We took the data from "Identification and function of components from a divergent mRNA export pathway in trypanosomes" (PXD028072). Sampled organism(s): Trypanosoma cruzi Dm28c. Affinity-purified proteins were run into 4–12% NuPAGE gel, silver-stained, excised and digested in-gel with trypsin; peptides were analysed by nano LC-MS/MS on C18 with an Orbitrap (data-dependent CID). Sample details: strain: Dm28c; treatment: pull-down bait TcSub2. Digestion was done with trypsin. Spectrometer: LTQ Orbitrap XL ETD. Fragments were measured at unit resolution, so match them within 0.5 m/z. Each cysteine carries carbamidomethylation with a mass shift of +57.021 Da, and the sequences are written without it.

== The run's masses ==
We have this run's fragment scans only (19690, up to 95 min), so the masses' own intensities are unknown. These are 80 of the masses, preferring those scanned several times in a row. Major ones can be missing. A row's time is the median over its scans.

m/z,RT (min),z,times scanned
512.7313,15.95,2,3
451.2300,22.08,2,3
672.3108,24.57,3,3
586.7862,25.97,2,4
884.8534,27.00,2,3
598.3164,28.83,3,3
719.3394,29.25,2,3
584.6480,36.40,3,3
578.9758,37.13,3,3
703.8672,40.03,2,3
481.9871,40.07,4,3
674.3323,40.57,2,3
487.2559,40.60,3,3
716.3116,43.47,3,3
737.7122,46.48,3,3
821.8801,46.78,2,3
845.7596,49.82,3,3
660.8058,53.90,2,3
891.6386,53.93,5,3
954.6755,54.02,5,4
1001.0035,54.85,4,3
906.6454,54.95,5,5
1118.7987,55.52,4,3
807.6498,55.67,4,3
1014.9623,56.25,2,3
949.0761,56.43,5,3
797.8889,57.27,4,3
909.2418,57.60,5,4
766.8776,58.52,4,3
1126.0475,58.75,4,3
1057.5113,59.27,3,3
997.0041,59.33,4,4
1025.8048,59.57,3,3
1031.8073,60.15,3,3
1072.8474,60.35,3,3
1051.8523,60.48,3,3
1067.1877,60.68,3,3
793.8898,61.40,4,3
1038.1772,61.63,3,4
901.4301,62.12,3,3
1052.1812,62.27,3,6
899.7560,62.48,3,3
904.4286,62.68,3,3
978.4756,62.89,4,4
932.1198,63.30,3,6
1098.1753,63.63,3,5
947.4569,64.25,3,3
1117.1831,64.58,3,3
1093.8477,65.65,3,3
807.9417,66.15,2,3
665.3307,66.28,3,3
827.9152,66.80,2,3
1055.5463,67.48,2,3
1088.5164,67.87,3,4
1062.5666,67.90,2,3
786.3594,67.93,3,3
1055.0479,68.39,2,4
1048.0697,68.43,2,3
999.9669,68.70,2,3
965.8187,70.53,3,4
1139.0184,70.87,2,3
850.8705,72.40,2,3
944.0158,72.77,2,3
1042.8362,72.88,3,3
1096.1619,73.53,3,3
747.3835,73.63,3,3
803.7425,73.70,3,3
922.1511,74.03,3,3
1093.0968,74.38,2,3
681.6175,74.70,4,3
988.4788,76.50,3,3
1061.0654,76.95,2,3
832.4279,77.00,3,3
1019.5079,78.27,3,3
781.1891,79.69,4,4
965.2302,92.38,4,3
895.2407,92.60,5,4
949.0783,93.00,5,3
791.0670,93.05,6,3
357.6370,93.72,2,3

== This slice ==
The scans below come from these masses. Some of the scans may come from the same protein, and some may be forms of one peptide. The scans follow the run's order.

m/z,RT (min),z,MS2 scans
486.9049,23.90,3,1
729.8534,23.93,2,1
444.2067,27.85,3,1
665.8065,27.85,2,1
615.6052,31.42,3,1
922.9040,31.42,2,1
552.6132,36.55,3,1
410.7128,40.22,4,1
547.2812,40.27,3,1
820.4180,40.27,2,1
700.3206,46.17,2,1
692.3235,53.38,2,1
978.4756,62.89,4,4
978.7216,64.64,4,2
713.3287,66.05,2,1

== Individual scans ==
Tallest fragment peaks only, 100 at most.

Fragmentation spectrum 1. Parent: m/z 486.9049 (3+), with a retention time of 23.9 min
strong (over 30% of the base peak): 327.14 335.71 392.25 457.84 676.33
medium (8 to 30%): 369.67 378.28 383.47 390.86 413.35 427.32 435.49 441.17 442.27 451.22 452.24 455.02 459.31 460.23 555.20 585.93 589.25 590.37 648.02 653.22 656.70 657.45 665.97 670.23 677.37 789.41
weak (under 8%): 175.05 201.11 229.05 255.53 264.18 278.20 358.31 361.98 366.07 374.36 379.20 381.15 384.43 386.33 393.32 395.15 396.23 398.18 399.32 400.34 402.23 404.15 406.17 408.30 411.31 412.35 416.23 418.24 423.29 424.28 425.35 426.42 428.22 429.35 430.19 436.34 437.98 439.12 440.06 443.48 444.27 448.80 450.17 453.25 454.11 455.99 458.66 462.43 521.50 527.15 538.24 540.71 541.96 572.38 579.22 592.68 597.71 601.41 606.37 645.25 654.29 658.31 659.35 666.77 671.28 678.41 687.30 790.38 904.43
Peptide call: KECHDLSINNTK
Confidence in the match: 99%
Protein: RNA helicase (TCDM_07268, V5BEY7)
Assigned peaks: y5 = 589.25 | y6 = 676.33 | y7 = 789.41 | y8 = 904.43 | y11(2+) = 665.97 | b3 = 418.24 | b4 = 555.20 | b5 = 670.23 | b5(2+) = 335.71 | b6(2+) = 392.25 | b5-NH3 = 653.22 | b11-H2O(2+) = 648.02 | b11(2+) or y11-H2O(2+) = 656.70 | y5 isotope = 590.37 | b5-NH3 isotope = 654.29 | b5 isotope = 671.28 | y6 isotope = 677.37 | y7 isotope = 790.38

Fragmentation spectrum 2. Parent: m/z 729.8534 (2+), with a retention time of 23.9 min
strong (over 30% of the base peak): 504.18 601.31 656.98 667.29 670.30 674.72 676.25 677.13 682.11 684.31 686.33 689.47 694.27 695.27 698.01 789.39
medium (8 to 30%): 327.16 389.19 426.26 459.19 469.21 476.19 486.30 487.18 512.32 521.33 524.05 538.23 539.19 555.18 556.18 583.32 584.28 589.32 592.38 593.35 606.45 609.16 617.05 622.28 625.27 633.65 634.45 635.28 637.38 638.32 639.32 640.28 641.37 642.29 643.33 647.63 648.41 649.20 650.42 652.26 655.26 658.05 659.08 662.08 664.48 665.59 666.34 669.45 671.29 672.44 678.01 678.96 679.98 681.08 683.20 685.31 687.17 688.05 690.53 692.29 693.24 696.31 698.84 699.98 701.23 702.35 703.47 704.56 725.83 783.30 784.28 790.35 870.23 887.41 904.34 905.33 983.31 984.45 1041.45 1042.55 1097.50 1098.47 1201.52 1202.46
Same neutral mass as scan 1, in a different charge state and at about the same time. Recurring here: that scan's b4, b5, y5, y6, y7 and y8.
Peptide call: KECHDLSINNTK
Confidence in the match: 99%
Protein: RNA helicase (TCDM_07268, V5BEY7)
Assigned peaks: y4 = 476.19 | y5 = 589.32 | y6 = 676.25 | y7 = 789.39 | y8 = 904.34 | y9 = 1041.45 | y10 = 1201.52 | y10(2+) = 601.31 | b4 = 555.18 | b5 = 670.30 | b6 = 783.30 | b7 = 870.23 | b8 = 983.31 | b9 = 1097.50 | b4-NH3 = 538.23 | b5-H2O = 652.26 | a5 = 642.29 | b11(2+) or y11-H2O(2+) = 656.98 | b5 isotope = 671.29 | b6 isotope = 784.28 | y7 isotope = 790.35 | y8 isotope = 905.33 | b8 isotope = 984.45 | y9 isotope = 1042.55 | b9 isotope = 1098.47

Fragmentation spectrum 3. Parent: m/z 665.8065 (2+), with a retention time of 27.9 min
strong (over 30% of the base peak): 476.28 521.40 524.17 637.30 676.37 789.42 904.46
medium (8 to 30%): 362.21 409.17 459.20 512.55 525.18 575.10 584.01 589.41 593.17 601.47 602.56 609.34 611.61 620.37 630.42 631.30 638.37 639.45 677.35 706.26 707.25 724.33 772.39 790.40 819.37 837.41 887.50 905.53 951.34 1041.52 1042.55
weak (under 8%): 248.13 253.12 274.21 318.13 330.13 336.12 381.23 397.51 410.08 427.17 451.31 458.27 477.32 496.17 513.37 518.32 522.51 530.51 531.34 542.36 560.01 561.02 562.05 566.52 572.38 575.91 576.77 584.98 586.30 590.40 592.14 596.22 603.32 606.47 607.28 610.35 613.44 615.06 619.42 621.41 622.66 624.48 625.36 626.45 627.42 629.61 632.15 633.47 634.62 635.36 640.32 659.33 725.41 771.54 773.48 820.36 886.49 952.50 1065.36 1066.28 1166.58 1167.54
Compared with scan 2, this peptide measures about 128.09 Da lighter. The peaks in common include scan 2's y4, y5, y6, y7, y8, y9 and y10(2+). Moved by the same mass: scan 2's b4 to 427.17 (b3 here).
Peptide call: ECHDLSINNTK
Confidence in the match: 99%
Protein: RNA helicase (TCDM_07268, V5BEY7)
Assigned peaks: y2 = 248.13 | y3 = 362.21 | y4 = 476.28 | y5 = 589.41 | y6 = 676.37 | y7 = 789.42 | y8 = 904.46 | y9 = 1041.52 | y9(2+) = 521.40 | y10(2+) = 601.47 | b3 = 427.17 | y4-H2O = 458.27 | y4-NH3 = 459.20 | y5-NH3 = 572.38 | y6-NH3 = 659.33 | y7-NH3 = 772.39 | y8-H2O = 886.49 | y8-NH3 = 887.50 | b3-H2O = 409.17 | b4-H2O = 524.17 | b5-H2O = 637.30 | b6-H2O = 724.33 | b7-H2O = 837.41 | b8-H2O = 951.34 | b9-H2O = 1065.36 | b10-H2O = 1166.58 | b10-NH3 = 1167.54 | b3-H2O isotope = 410.08 | y4 isotope = 477.32 | b4-H2O isotope = 525.18 | y5 isotope = 590.40 | b5-H2O isotope = 638.37 | y6 isotope = 677.35 | b6-H2O isotope = 725.41 | y7-NH3 isotope = 773.48 | y7 isotope = 790.40 | y8 isotope = 905.53 | y9 isotope = 1042.55 | b9-H2O isotope = 1066.28

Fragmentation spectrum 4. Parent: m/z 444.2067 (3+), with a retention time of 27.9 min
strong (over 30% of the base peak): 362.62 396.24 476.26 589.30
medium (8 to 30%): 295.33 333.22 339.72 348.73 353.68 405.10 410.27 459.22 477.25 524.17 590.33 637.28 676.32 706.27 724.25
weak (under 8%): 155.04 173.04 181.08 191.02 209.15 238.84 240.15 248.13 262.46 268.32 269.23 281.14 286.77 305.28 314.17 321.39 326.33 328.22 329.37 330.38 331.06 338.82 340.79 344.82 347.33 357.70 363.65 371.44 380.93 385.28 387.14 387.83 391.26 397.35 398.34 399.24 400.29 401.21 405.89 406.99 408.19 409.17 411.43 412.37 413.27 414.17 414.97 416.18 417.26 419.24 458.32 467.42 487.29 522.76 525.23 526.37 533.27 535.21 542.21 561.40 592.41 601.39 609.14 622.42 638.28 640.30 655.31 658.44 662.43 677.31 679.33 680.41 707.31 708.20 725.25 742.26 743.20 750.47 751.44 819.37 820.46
The same neutral mass as scan 3, at another charge and at about the same time. Shared peaks include that scan's y4, y5, y6 and y10(2+).
Peptide call: ECHDLSINNTK
Confidence in the match: 99%
Protein: RNA helicase (TCDM_07268, V5BEY7)
Assigned peaks: y4 = 476.26 | y5 = 589.30 | y5(2+) = 295.33 | y6 = 676.32 | y6(2+) = 338.82 | y10(2+) = 601.39 | b5 = 655.31 | b6 = 742.26 | y4-NH3 = 459.22 | b4-H2O = 524.17 | b5-H2O = 637.28 | b6-H2O = 724.25 | b6-H2O(2+) = 362.62 | y4 isotope = 477.25 | b4-H2O isotope = 525.23 | y5 isotope = 590.33 | b5-H2O isotope = 638.28 | y6 isotope = 677.31 | b6-H2O isotope = 725.25 | b6 isotope = 743.20

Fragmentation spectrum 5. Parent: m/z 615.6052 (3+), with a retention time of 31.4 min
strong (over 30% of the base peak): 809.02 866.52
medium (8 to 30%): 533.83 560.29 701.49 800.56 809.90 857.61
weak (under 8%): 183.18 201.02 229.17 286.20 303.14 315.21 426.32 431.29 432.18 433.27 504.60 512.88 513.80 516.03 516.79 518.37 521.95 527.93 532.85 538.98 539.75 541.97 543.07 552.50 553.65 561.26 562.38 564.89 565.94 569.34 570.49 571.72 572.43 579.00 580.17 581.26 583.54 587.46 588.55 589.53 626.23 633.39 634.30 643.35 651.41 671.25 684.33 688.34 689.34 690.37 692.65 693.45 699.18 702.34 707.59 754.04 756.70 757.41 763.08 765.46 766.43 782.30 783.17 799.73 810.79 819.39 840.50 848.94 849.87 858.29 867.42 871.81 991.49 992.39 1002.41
Peptide call: LDSQCLHGDMQQEQR
Confidence in the match: 99%
Protein: RNA helicase (TCDM_07268, V5BEY7)
Assigned peaks: y2 = 303.14 | y3 = 432.18 | y4 = 560.29 | y5 = 688.34 | y6 = 819.39 | y8 = 991.49 | y9(2+) = 564.89 | y11(2+) = 701.49 | y12(2+) = 765.46 | y13(2+) = 809.02 | y14(2+) = 866.52 | b2 = 229.17 | b9(2+) = 513.80 | y13-NH3(2+) = 800.56 | y13-H2O(3+) = 533.83 | y14-H2O(2+) = 857.61 | y3 isotope = 433.27 | y4 isotope = 561.26 | y5 isotope = 689.34 | y8 isotope = 992.39

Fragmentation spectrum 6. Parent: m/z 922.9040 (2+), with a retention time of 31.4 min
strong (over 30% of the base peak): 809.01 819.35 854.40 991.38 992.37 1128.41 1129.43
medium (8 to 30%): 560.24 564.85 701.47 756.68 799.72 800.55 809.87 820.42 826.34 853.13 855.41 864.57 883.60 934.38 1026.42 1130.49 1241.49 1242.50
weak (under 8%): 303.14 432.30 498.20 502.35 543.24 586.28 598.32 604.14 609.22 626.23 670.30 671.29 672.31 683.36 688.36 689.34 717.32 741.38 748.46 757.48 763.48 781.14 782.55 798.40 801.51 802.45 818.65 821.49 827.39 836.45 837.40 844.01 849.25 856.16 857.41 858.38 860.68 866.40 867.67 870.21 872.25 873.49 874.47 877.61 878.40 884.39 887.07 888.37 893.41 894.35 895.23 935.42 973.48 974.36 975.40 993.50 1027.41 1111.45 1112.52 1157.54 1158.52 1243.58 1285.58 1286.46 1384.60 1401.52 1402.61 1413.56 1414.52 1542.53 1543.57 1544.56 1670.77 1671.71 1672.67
The same neutral mass as scan 5, at another charge and at about the same time. Recurring here: scan 5's y4, y5, y6, y8, y9(2+), y11(2+), y13(2+) and y14(2+).
Peptide call: LDSQCLHGDMQQEQR
Confidence in the match: 99%
Protein: RNA helicase (TCDM_07268, V5BEY7)
Assigned peaks: y2 = 303.14 | y3 = 432.30 | y4 = 560.24 | y5 = 688.36 | y6 = 819.35 | y7 = 934.38 | y8 = 991.38 | y9 = 1128.41 | y9(2+) = 564.85 | y10 = 1241.49 | y11 = 1401.52 | y11(2+) = 701.47 | y13(2+) = 809.01 | y14(2+) = 866.40 | b5 = 604.14 | b6 = 717.32 | b7 = 854.40 | b9 = 1026.42 | b10 = 1157.54 | b11 = 1285.58 | b12 = 1413.56 | b13 = 1542.53 | b14 = 1670.77 | y4-NH3 = 543.24 | y5-H2O = 670.30 | y5-NH3 = 671.29 | y8-H2O = 973.48 | y8-NH3 = 974.36 | y9-NH3 = 1111.45 | y11-NH3 = 1384.60 | y13-H2O(2+) = 799.72 | b5-H2O = 586.28 | b8-H2O = 893.41 | b8-NH3 = 894.35 | a7 = 826.34 | y5-NH3 isotope = 672.31 | y6 isotope = 820.42 | b7 isotope = 855.41 | y7 isotope = 935.42 | y8-NH3 isotope = 975.40 | y8 isotope = 992.37 | b9 isotope = 1027.41 | y9-NH3 isotope = 1112.52 | y9 isotope = 1129.43 | b10 isotope = 1158.52 | y10 isotope = 1242.50 | b11 isotope = 1286.46 | y11 isotope = 1402.61 | b12 isotope = 1414.52 | b13 isotope = 1543.57 | b14 isotope = 1671.71

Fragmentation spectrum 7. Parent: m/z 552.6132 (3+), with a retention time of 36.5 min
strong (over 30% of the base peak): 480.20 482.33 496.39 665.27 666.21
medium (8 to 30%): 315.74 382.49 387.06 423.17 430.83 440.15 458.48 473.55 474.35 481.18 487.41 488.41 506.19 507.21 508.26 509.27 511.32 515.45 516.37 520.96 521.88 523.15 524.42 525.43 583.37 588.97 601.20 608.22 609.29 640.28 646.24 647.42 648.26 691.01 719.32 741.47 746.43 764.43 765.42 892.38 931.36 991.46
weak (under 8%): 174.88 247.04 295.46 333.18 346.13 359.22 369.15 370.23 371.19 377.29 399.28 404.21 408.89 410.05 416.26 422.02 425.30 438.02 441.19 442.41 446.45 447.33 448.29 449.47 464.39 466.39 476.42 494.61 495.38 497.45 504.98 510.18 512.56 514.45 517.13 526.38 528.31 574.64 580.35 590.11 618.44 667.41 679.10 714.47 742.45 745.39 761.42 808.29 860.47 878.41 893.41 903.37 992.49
Peptide call: KKEFIDMVGQGTM(+15.99)R
Confidence in the match: 99%
Protein: RNA helicase (TCDM_07268, V5BEY7)
Assigned peaks: y3 = 423.17 | y4 = 480.20 | y5 = 608.22 | y6 = 665.27 | y9(2+) = 506.19 | b5 = 646.24 | b6 = 761.42 | b7 = 892.38 | b8 = 991.46 | b8(2+) = 496.39 | b10(2+) = 588.97 | b13(2+) = 741.47 | y6-NH3 = 648.26 | b3-NH3 = 369.15 | b8-H2O(2+) = 487.41 | y13(2+) or y7 = 764.43 | y4 isotope = 481.18 | y5 isotope = 609.29 | y6 isotope = 666.21 | b8 isotope = 992.49

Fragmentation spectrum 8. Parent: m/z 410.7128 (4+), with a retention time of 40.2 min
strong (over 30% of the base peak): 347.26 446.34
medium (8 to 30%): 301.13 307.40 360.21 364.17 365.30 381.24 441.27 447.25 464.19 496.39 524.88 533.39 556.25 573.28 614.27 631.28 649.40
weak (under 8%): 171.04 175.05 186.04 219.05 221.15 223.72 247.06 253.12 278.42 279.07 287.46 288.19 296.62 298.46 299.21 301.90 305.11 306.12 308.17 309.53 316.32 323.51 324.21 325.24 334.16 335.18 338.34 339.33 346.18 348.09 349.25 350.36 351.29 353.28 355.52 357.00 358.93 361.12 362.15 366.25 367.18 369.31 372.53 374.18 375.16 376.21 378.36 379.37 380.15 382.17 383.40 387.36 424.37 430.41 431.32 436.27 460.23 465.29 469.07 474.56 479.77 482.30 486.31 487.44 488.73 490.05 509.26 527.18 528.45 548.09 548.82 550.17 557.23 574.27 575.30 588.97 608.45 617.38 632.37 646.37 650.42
Against scan 7, this peptide measures about 16.00 Da lighter. Recurring here: that scan's b5 and b8(2+). Moved by the same mass: that scan's y4 to 464.19, y6 to 649.40.
Peptide call: KKEFIDMVGQGTMR
Confidence in the match: 99%
Protein: RNA helicase (TCDM_07268, V5BEY7)
Assigned peaks: y4 = 464.19 | y6 = 649.40 | b4 = 533.39 | b5 = 646.37 | b6(2+) = 381.24 | b8(2+) = 496.39 | b9(2+) = 524.88 | y6-H2O = 631.28 | y4 isotope = 465.29 | y6-H2O isotope = 632.37 | y6 isotope = 650.42

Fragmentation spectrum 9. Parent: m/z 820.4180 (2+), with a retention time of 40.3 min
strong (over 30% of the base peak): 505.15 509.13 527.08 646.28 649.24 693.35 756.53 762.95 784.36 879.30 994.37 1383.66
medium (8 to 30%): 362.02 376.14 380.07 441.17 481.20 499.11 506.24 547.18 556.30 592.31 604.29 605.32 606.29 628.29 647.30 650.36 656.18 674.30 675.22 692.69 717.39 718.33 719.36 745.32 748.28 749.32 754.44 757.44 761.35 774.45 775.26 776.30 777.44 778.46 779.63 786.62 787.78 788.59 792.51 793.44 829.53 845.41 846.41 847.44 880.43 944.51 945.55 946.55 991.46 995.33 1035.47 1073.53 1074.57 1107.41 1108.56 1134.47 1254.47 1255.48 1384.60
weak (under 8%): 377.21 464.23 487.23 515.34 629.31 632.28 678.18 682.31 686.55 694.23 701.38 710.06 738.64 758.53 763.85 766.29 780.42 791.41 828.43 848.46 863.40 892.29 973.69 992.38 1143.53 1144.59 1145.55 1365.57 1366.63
The same neutral mass as scan 8, at another charge and at about the same time. Shared peaks include that scan's b5, y4 and y6.
Peptide call: KKEFIDMVGQGTMR
Confidence in the match: 99%
Protein: RNA helicase (TCDM_07268, V5BEY7)
Assigned peaks: y4 = 464.23 | y5 = 592.31 | y6 = 649.24 | y7 = 748.28 | y8 = 879.30 | y9 = 994.37 | y10 = 1107.41 | y11 = 1254.47 | y12 = 1383.66 | y13(2+) = 756.53 | b5 = 646.28 | b6 = 761.35 | b7 = 892.29 | b8 = 991.46 | y6-NH3 = 632.28 | y12-H2O = 1365.57 | b4-H2O = 515.34 | b5-H2O = 628.29 | b5 isotope = 647.30 | y6 isotope = 650.36 | y7 isotope = 749.32 | y8 isotope = 880.43 | b8 isotope = 992.38 | y9 isotope = 995.33 | y10 isotope = 1108.56 | y11 isotope = 1255.48 | y12-H2O isotope = 1366.63 | y12 isotope = 1384.60

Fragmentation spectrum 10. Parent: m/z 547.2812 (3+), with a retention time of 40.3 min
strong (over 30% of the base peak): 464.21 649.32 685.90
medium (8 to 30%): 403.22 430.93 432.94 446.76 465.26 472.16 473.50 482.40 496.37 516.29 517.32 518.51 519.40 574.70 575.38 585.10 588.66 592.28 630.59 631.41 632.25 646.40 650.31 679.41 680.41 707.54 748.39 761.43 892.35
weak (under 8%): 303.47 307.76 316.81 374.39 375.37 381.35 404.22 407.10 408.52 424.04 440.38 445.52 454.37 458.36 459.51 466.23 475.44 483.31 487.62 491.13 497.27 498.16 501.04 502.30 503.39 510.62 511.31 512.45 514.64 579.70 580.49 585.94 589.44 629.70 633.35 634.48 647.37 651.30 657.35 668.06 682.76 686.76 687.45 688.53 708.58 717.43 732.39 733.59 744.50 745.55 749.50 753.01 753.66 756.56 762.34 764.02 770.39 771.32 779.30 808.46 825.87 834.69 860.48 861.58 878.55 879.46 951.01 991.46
Same neutral mass as scan 8, in a different charge state and at about the same time. The peaks in common include scan 8's b5, b8(2+), y4 and y6.
Peptide call: KKEFIDMVGQGTMR
Confidence in the match: 99%
Protein: RNA helicase (TCDM_07268, V5BEY7)
Assigned peaks: y4 = 464.21 | y5 = 592.28 | y6 = 649.32 | y7 = 748.39 | b5 = 646.40 | b6 = 761.43 | b7 = 892.35 | b7(2+) = 446.76 | b8 = 991.46 | b8(2+) = 496.37 | b10(2+) = 588.66 | y6-NH3 = 632.25 | y4 isotope = 465.26 | y6-NH3 isotope = 633.35 | b5 isotope = 647.37 | y6 isotope = 650.31 | y7 isotope = 749.50 | b6 isotope = 762.34

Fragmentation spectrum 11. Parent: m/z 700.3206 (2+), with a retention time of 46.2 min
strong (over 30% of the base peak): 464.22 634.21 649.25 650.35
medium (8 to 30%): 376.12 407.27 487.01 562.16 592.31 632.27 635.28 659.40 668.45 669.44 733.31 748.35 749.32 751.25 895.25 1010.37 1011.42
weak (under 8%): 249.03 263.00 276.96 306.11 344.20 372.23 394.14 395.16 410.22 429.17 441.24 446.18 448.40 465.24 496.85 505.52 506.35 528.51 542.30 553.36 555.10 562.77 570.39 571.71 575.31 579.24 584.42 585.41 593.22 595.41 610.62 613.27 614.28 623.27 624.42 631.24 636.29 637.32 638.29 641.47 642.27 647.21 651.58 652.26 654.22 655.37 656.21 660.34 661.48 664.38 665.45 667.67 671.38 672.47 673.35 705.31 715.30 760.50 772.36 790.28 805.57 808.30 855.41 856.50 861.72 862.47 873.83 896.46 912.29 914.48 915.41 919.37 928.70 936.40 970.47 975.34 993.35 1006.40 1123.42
Compared with scan 9, the neutral mass is about 240.19 Da lighter. Shared peaks include scan 9's y4, y5, y6 and y7. Moved by the same mass: scan 9's b7 to 652.26 (b5 here), b8 to 751.25 (b6 here).
Peptide call: EFIDM(+15.99)VGQGTMR
Confidence in the match: 99%
Protein: RNA helicase (TCDM_07268, V5BEY7)
Assigned peaks: y2 = 306.11 | y3 = 407.27 | y4 = 464.22 | y5 = 592.31 | y6 = 649.25 | y7 = 748.35 | y8 = 895.25 | y9 = 1010.37 | y10 = 1123.42 | y10(2+) = 562.16 | b5 = 652.26 | b6 = 751.25 | b7 = 808.30 | b8 = 936.40 | y4-H2O = 446.18 | y6-H2O = 631.24 | y6-NH3 = 632.27 | b3-H2O = 372.23 | b5-H2O = 634.21 | b6-H2O = 733.31 | b7-H2O = 790.28 | b8-NH3 = 919.37 | b9-H2O = 975.34 | a2 = 249.03 | y4 isotope = 465.24 | y5 isotope = 593.22 | b5-H2O isotope = 635.28 | y6 isotope = 650.35 | y7 isotope = 749.32 | y9 isotope = 1011.42

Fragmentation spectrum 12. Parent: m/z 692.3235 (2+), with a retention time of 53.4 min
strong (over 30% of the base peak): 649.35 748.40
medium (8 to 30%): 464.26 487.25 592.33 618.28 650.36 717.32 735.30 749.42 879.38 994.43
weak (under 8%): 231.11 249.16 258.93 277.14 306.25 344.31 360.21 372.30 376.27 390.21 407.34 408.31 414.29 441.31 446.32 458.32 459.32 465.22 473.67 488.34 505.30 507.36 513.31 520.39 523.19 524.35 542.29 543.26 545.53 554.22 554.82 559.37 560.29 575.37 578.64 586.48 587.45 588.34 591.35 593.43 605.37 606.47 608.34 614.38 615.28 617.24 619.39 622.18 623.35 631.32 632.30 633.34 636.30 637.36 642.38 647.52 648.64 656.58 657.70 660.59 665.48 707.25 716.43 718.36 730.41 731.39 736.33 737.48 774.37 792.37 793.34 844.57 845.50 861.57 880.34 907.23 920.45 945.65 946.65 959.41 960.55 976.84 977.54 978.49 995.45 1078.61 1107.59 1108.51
Against scan 11, this peptide measures about 15.99 Da lighter. Recurring here: that scan's y2, y3, y4, y5, y6 and y7. Moved by the same mass: scan 11's b5 to 636.30, b6 to 735.30, b7 to 792.37, b8 to 920.45, y8 to 879.38.
Peptide call: EFIDMVGQGTMR
Confidence in the match: 99%
Protein: RNA helicase (TCDM_07268, V5BEY7)
Assigned peaks: y2 = 306.25 | y3 = 407.34 | y4 = 464.26 | y5 = 592.33 | y6 = 649.35 | y7 = 748.40 | y8 = 879.38 | y9 = 994.43 | y10 = 1107.59 | b2 = 277.14 | b4 = 505.30 | b5 = 636.30 | b6 = 735.30 | b7 = 792.37 | b8 = 920.45 | y6-H2O = 631.32 | y6-NH3 = 632.30 | y7-H2O = 730.41 | b3-H2O = 372.30 | b4-H2O = 487.25 | b5-H2O = 618.28 | b6-H2O = 717.32 | a2 = 249.16 | y3 isotope = 408.31 | y4 isotope = 465.22 | b4-H2O isotope = 488.34 | y5 isotope = 593.43 | b5-H2O isotope = 619.39 | y6-NH3 isotope = 633.34 | b5 isotope = 637.36 | y6 isotope = 650.36 | b6-H2O isotope = 718.36 | b6 isotope = 736.33 | y7 isotope = 749.42 | b7 isotope = 793.34 | y8 isotope = 880.34 | y9 isotope = 995.45 | y10 isotope = 1108.51

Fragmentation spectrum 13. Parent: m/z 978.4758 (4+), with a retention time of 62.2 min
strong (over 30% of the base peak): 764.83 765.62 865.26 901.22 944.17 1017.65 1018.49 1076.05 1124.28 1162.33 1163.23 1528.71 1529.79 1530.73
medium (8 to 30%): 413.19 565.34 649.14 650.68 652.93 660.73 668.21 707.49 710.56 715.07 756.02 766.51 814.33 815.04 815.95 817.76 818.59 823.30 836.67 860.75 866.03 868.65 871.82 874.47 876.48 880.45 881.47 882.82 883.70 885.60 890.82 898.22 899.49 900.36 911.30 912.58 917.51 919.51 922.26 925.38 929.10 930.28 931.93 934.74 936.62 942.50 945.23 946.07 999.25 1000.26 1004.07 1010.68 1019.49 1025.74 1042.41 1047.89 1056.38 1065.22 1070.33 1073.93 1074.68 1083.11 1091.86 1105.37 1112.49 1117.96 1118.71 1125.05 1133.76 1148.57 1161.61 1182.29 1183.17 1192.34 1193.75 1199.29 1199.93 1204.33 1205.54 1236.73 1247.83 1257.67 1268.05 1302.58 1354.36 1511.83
Peptide call: VAEQNGSTEGNPTHQTLLFSATVPEWVHTCSFIPR
Confidence in the match: 99%
Protein: RNA helicase (TCDM_07268, V5BEY7)
Assigned peaks: y7 = 880.45 | y10 = 1302.58 | y12 = 1528.71 | y12(2+) = 764.83 | y14(2+) = 865.26 | y16(2+) = 944.17 | y28(3+) = 1076.05 | y30(3+) = 1124.28 | y31(3+) = 1162.33 | b17(2+) = 882.82 | b23(2+) = 1192.34 | y17(2+) or y8 = 1017.65 | y12 isotope = 1529.79

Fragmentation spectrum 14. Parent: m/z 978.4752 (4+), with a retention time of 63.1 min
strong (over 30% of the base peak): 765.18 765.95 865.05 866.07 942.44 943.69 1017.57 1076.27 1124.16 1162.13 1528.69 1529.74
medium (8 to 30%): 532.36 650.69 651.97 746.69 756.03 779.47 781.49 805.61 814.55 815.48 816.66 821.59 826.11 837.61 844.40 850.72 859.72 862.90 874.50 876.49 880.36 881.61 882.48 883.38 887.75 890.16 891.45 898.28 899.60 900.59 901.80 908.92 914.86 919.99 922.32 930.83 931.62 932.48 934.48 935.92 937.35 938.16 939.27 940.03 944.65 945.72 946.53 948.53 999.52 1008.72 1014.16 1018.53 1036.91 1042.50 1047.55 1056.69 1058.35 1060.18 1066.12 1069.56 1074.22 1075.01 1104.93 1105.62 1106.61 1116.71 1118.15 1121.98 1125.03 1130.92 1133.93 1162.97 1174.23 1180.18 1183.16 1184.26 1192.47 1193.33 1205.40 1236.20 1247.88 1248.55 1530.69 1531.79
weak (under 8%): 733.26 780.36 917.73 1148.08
Same precursor as scan 13. The peaks in common include scan 13's y7, y12, y12(2+), y14(2+), y28(3+), y30(3+) and y31(3+).
Peptide call: VAEQNGSTEGNPTHQTLLFSATVPEWVHTCSFIPR
Confidence in the match: 99%
Protein: RNA helicase (TCDM_07268, V5BEY7)
Assigned peaks: y4 = 532.36 | y6 = 779.47 | y7 = 880.36 | y9 = 1116.71 | y12 = 1528.69 | y12(2+) = 765.18 | y14(2+) = 865.05 | y18(2+) = 1074.22 | y19(2+) = 1130.92 | y24(3+) = 942.44 | y28(3+) = 1076.27 | y30(3+) = 1124.16 | y31(3+) = 1162.13 | b20(2+) = 1056.69 | y8-H2O or y26(3+) = 999.52 | y8 or y17(2+) = 1017.57 | y12 isotope = 1529.74

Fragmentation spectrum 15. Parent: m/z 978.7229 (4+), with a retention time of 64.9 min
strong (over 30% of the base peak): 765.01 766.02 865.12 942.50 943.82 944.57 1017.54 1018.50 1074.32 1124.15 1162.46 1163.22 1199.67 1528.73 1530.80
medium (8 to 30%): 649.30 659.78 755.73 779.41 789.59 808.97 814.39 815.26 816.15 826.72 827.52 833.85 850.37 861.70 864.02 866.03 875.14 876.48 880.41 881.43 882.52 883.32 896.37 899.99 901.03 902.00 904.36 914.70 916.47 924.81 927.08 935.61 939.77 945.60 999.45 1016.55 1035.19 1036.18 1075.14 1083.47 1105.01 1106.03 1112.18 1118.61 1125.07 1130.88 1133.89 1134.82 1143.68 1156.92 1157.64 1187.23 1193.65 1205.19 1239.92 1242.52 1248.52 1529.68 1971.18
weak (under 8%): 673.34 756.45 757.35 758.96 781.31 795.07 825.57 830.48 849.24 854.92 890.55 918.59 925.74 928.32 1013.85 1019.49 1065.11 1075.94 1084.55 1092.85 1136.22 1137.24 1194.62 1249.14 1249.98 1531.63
Peptide call: VAEQN(+0.98)GSTEGNPTHQTLLFSATVPEWVHTCSFIPR
Confidence in the match: 50%
Other candidates: VAEQNGSTEGN(+0.98)PTHQTLLFSATVPEWVHTCSFIPR, 30%; VAEQNGSTEGNPTHQ(+0.98)TLLFSATVPEWVHTCSFIPR, 10%
Same sequence; the site is what is uncertain.
Protein: RNA helicase (TCDM_07268, V5BEY7)
Assigned peaks for the leading candidate: y6 = 779.41 | y7 = 880.41 | y12 = 1528.73 | y12(2+) = 765.01 | y13(2+) = 814.39 | y14(2+) = 865.12 | y16(2+) = 943.82 | y18(2+) = 1074.32 | y19(2+) = 1130.88 | y21(3+) = 830.48 | y24(3+) = 942.50 | y29(3+) = 1105.01 | y30(3+) = 1124.15 | y31(3+) = 1162.46 | y32(3+) = 1205.19 | b19(2+) = 1013.85 | y18-H2O(2+) = 1065.11 | b21-H2O(2+) = 1083.47 | y8-H2O or y26(3+) = 999.45 | y8 or y17(2+) = 1017.54 | y12 isotope = 1529.68

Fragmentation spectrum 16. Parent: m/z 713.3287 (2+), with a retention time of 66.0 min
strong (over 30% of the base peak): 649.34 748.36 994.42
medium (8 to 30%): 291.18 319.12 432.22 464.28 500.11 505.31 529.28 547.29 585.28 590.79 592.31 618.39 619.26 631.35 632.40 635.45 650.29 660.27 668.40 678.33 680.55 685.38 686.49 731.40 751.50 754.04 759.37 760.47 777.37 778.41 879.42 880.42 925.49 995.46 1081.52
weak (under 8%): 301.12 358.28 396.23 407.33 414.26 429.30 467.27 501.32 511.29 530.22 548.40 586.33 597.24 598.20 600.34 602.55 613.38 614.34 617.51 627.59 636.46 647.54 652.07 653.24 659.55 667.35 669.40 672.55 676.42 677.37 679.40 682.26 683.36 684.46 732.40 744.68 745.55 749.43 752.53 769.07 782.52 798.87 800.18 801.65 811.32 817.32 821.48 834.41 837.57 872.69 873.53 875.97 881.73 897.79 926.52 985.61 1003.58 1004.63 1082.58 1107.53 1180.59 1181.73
Relative to scan 12, this peptide measures about 42.01 Da heavier. Recurring here: scan 12's y3, y4, y5, y6, y7, y8, y9 and y10. Moved by the same mass: that scan's b2 to 319.12, b4 to 547.29, b5 to 678.33, b6 to 777.37, b7 to 834.41.
Peptide call: (+42.01)-EFIDMVGQGTMR
Confidence in the match: 65%
Other candidates: other, 35%
Protein: RNA helicase (TCDM_07268, V5BEY7), if the peptide is right
Assigned peaks: y3 = 407.33 | y4 = 464.28 | y5 = 592.31 | y6 = 649.34 | y7 = 748.36 | y8 = 879.42 | y9 = 994.42 | y10 = 1107.53 | b2 = 319.12 | b3 = 432.22 | b4 = 547.29 | b5 = 678.33 | b6 = 777.37 | b7 = 834.41 | y6-H2O = 631.35 | y7-NH3 = 731.40 | b2-H2O = 301.12 | b3-H2O = 414.26 | b4-H2O = 529.28 | b5-H2O = 660.27 | b6-H2O = 759.37 | a2 = 291.18 | b4-H2O isotope = 530.22 | b4 isotope = 548.40 | b5 isotope = 679.40 | b6 isotope = 778.41 | y8 isotope = 880.42 | y9 isotope = 995.46

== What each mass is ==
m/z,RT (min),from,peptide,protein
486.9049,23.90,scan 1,KECHDLSINNTK,RNA helicase (V5BEY7)
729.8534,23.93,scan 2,KECHDLSINNTK,RNA helicase (V5BEY7)
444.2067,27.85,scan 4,ECHDLSINNTK,RNA helicase (V5BEY7)
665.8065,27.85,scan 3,ECHDLSINNTK,RNA helicase (V5BEY7)
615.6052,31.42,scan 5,LDSQCLHGDMQQEQR,RNA helicase (V5BEY7)
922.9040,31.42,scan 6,LDSQCLHGDMQQEQR,RNA helicase (V5BEY7)
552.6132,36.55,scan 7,KKEFIDMVGQGTM(+15.99)R,RNA helicase (V5BEY7)
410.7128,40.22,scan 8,KKEFIDMVGQGTMR,RNA helicase (V5BEY7)
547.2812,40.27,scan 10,KKEFIDMVGQGTMR,RNA helicase (V5BEY7)
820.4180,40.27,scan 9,KKEFIDMVGQGTMR,RNA helicase (V5BEY7)
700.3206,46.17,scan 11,EFIDM(+15.99)VGQGTMR,RNA helicase (V5BEY7)
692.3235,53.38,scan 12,EFIDMVGQGTMR,RNA helicase (V5BEY7)
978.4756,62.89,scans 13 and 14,VAEQNGSTEGNPTHQTLLFSATVPEWVHTCSFIPR,RNA helicase (V5BEY7)
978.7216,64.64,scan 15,VAEQN(+0.98)GSTEGNPTHQTLLFSATVPEWVHTCSFIPR (site uncertain),RNA helicase (V5BEY7)
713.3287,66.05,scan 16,(+42.01)-EFIDMVGQGTMR (uncertain),"RNA helicase (V5BEY7), if the peptide is right"

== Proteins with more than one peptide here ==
- Scans 1, 2, 3, 4, 5, 6, 7, 8, 9, 10, 11, 12, 13, 14 and 15: 6 peptides of RNA helicase (TCDM_07268, V5BEY7). These scans cover residues 227-275 and 318-344 of its 616 residues. Scan 16 may belong here too.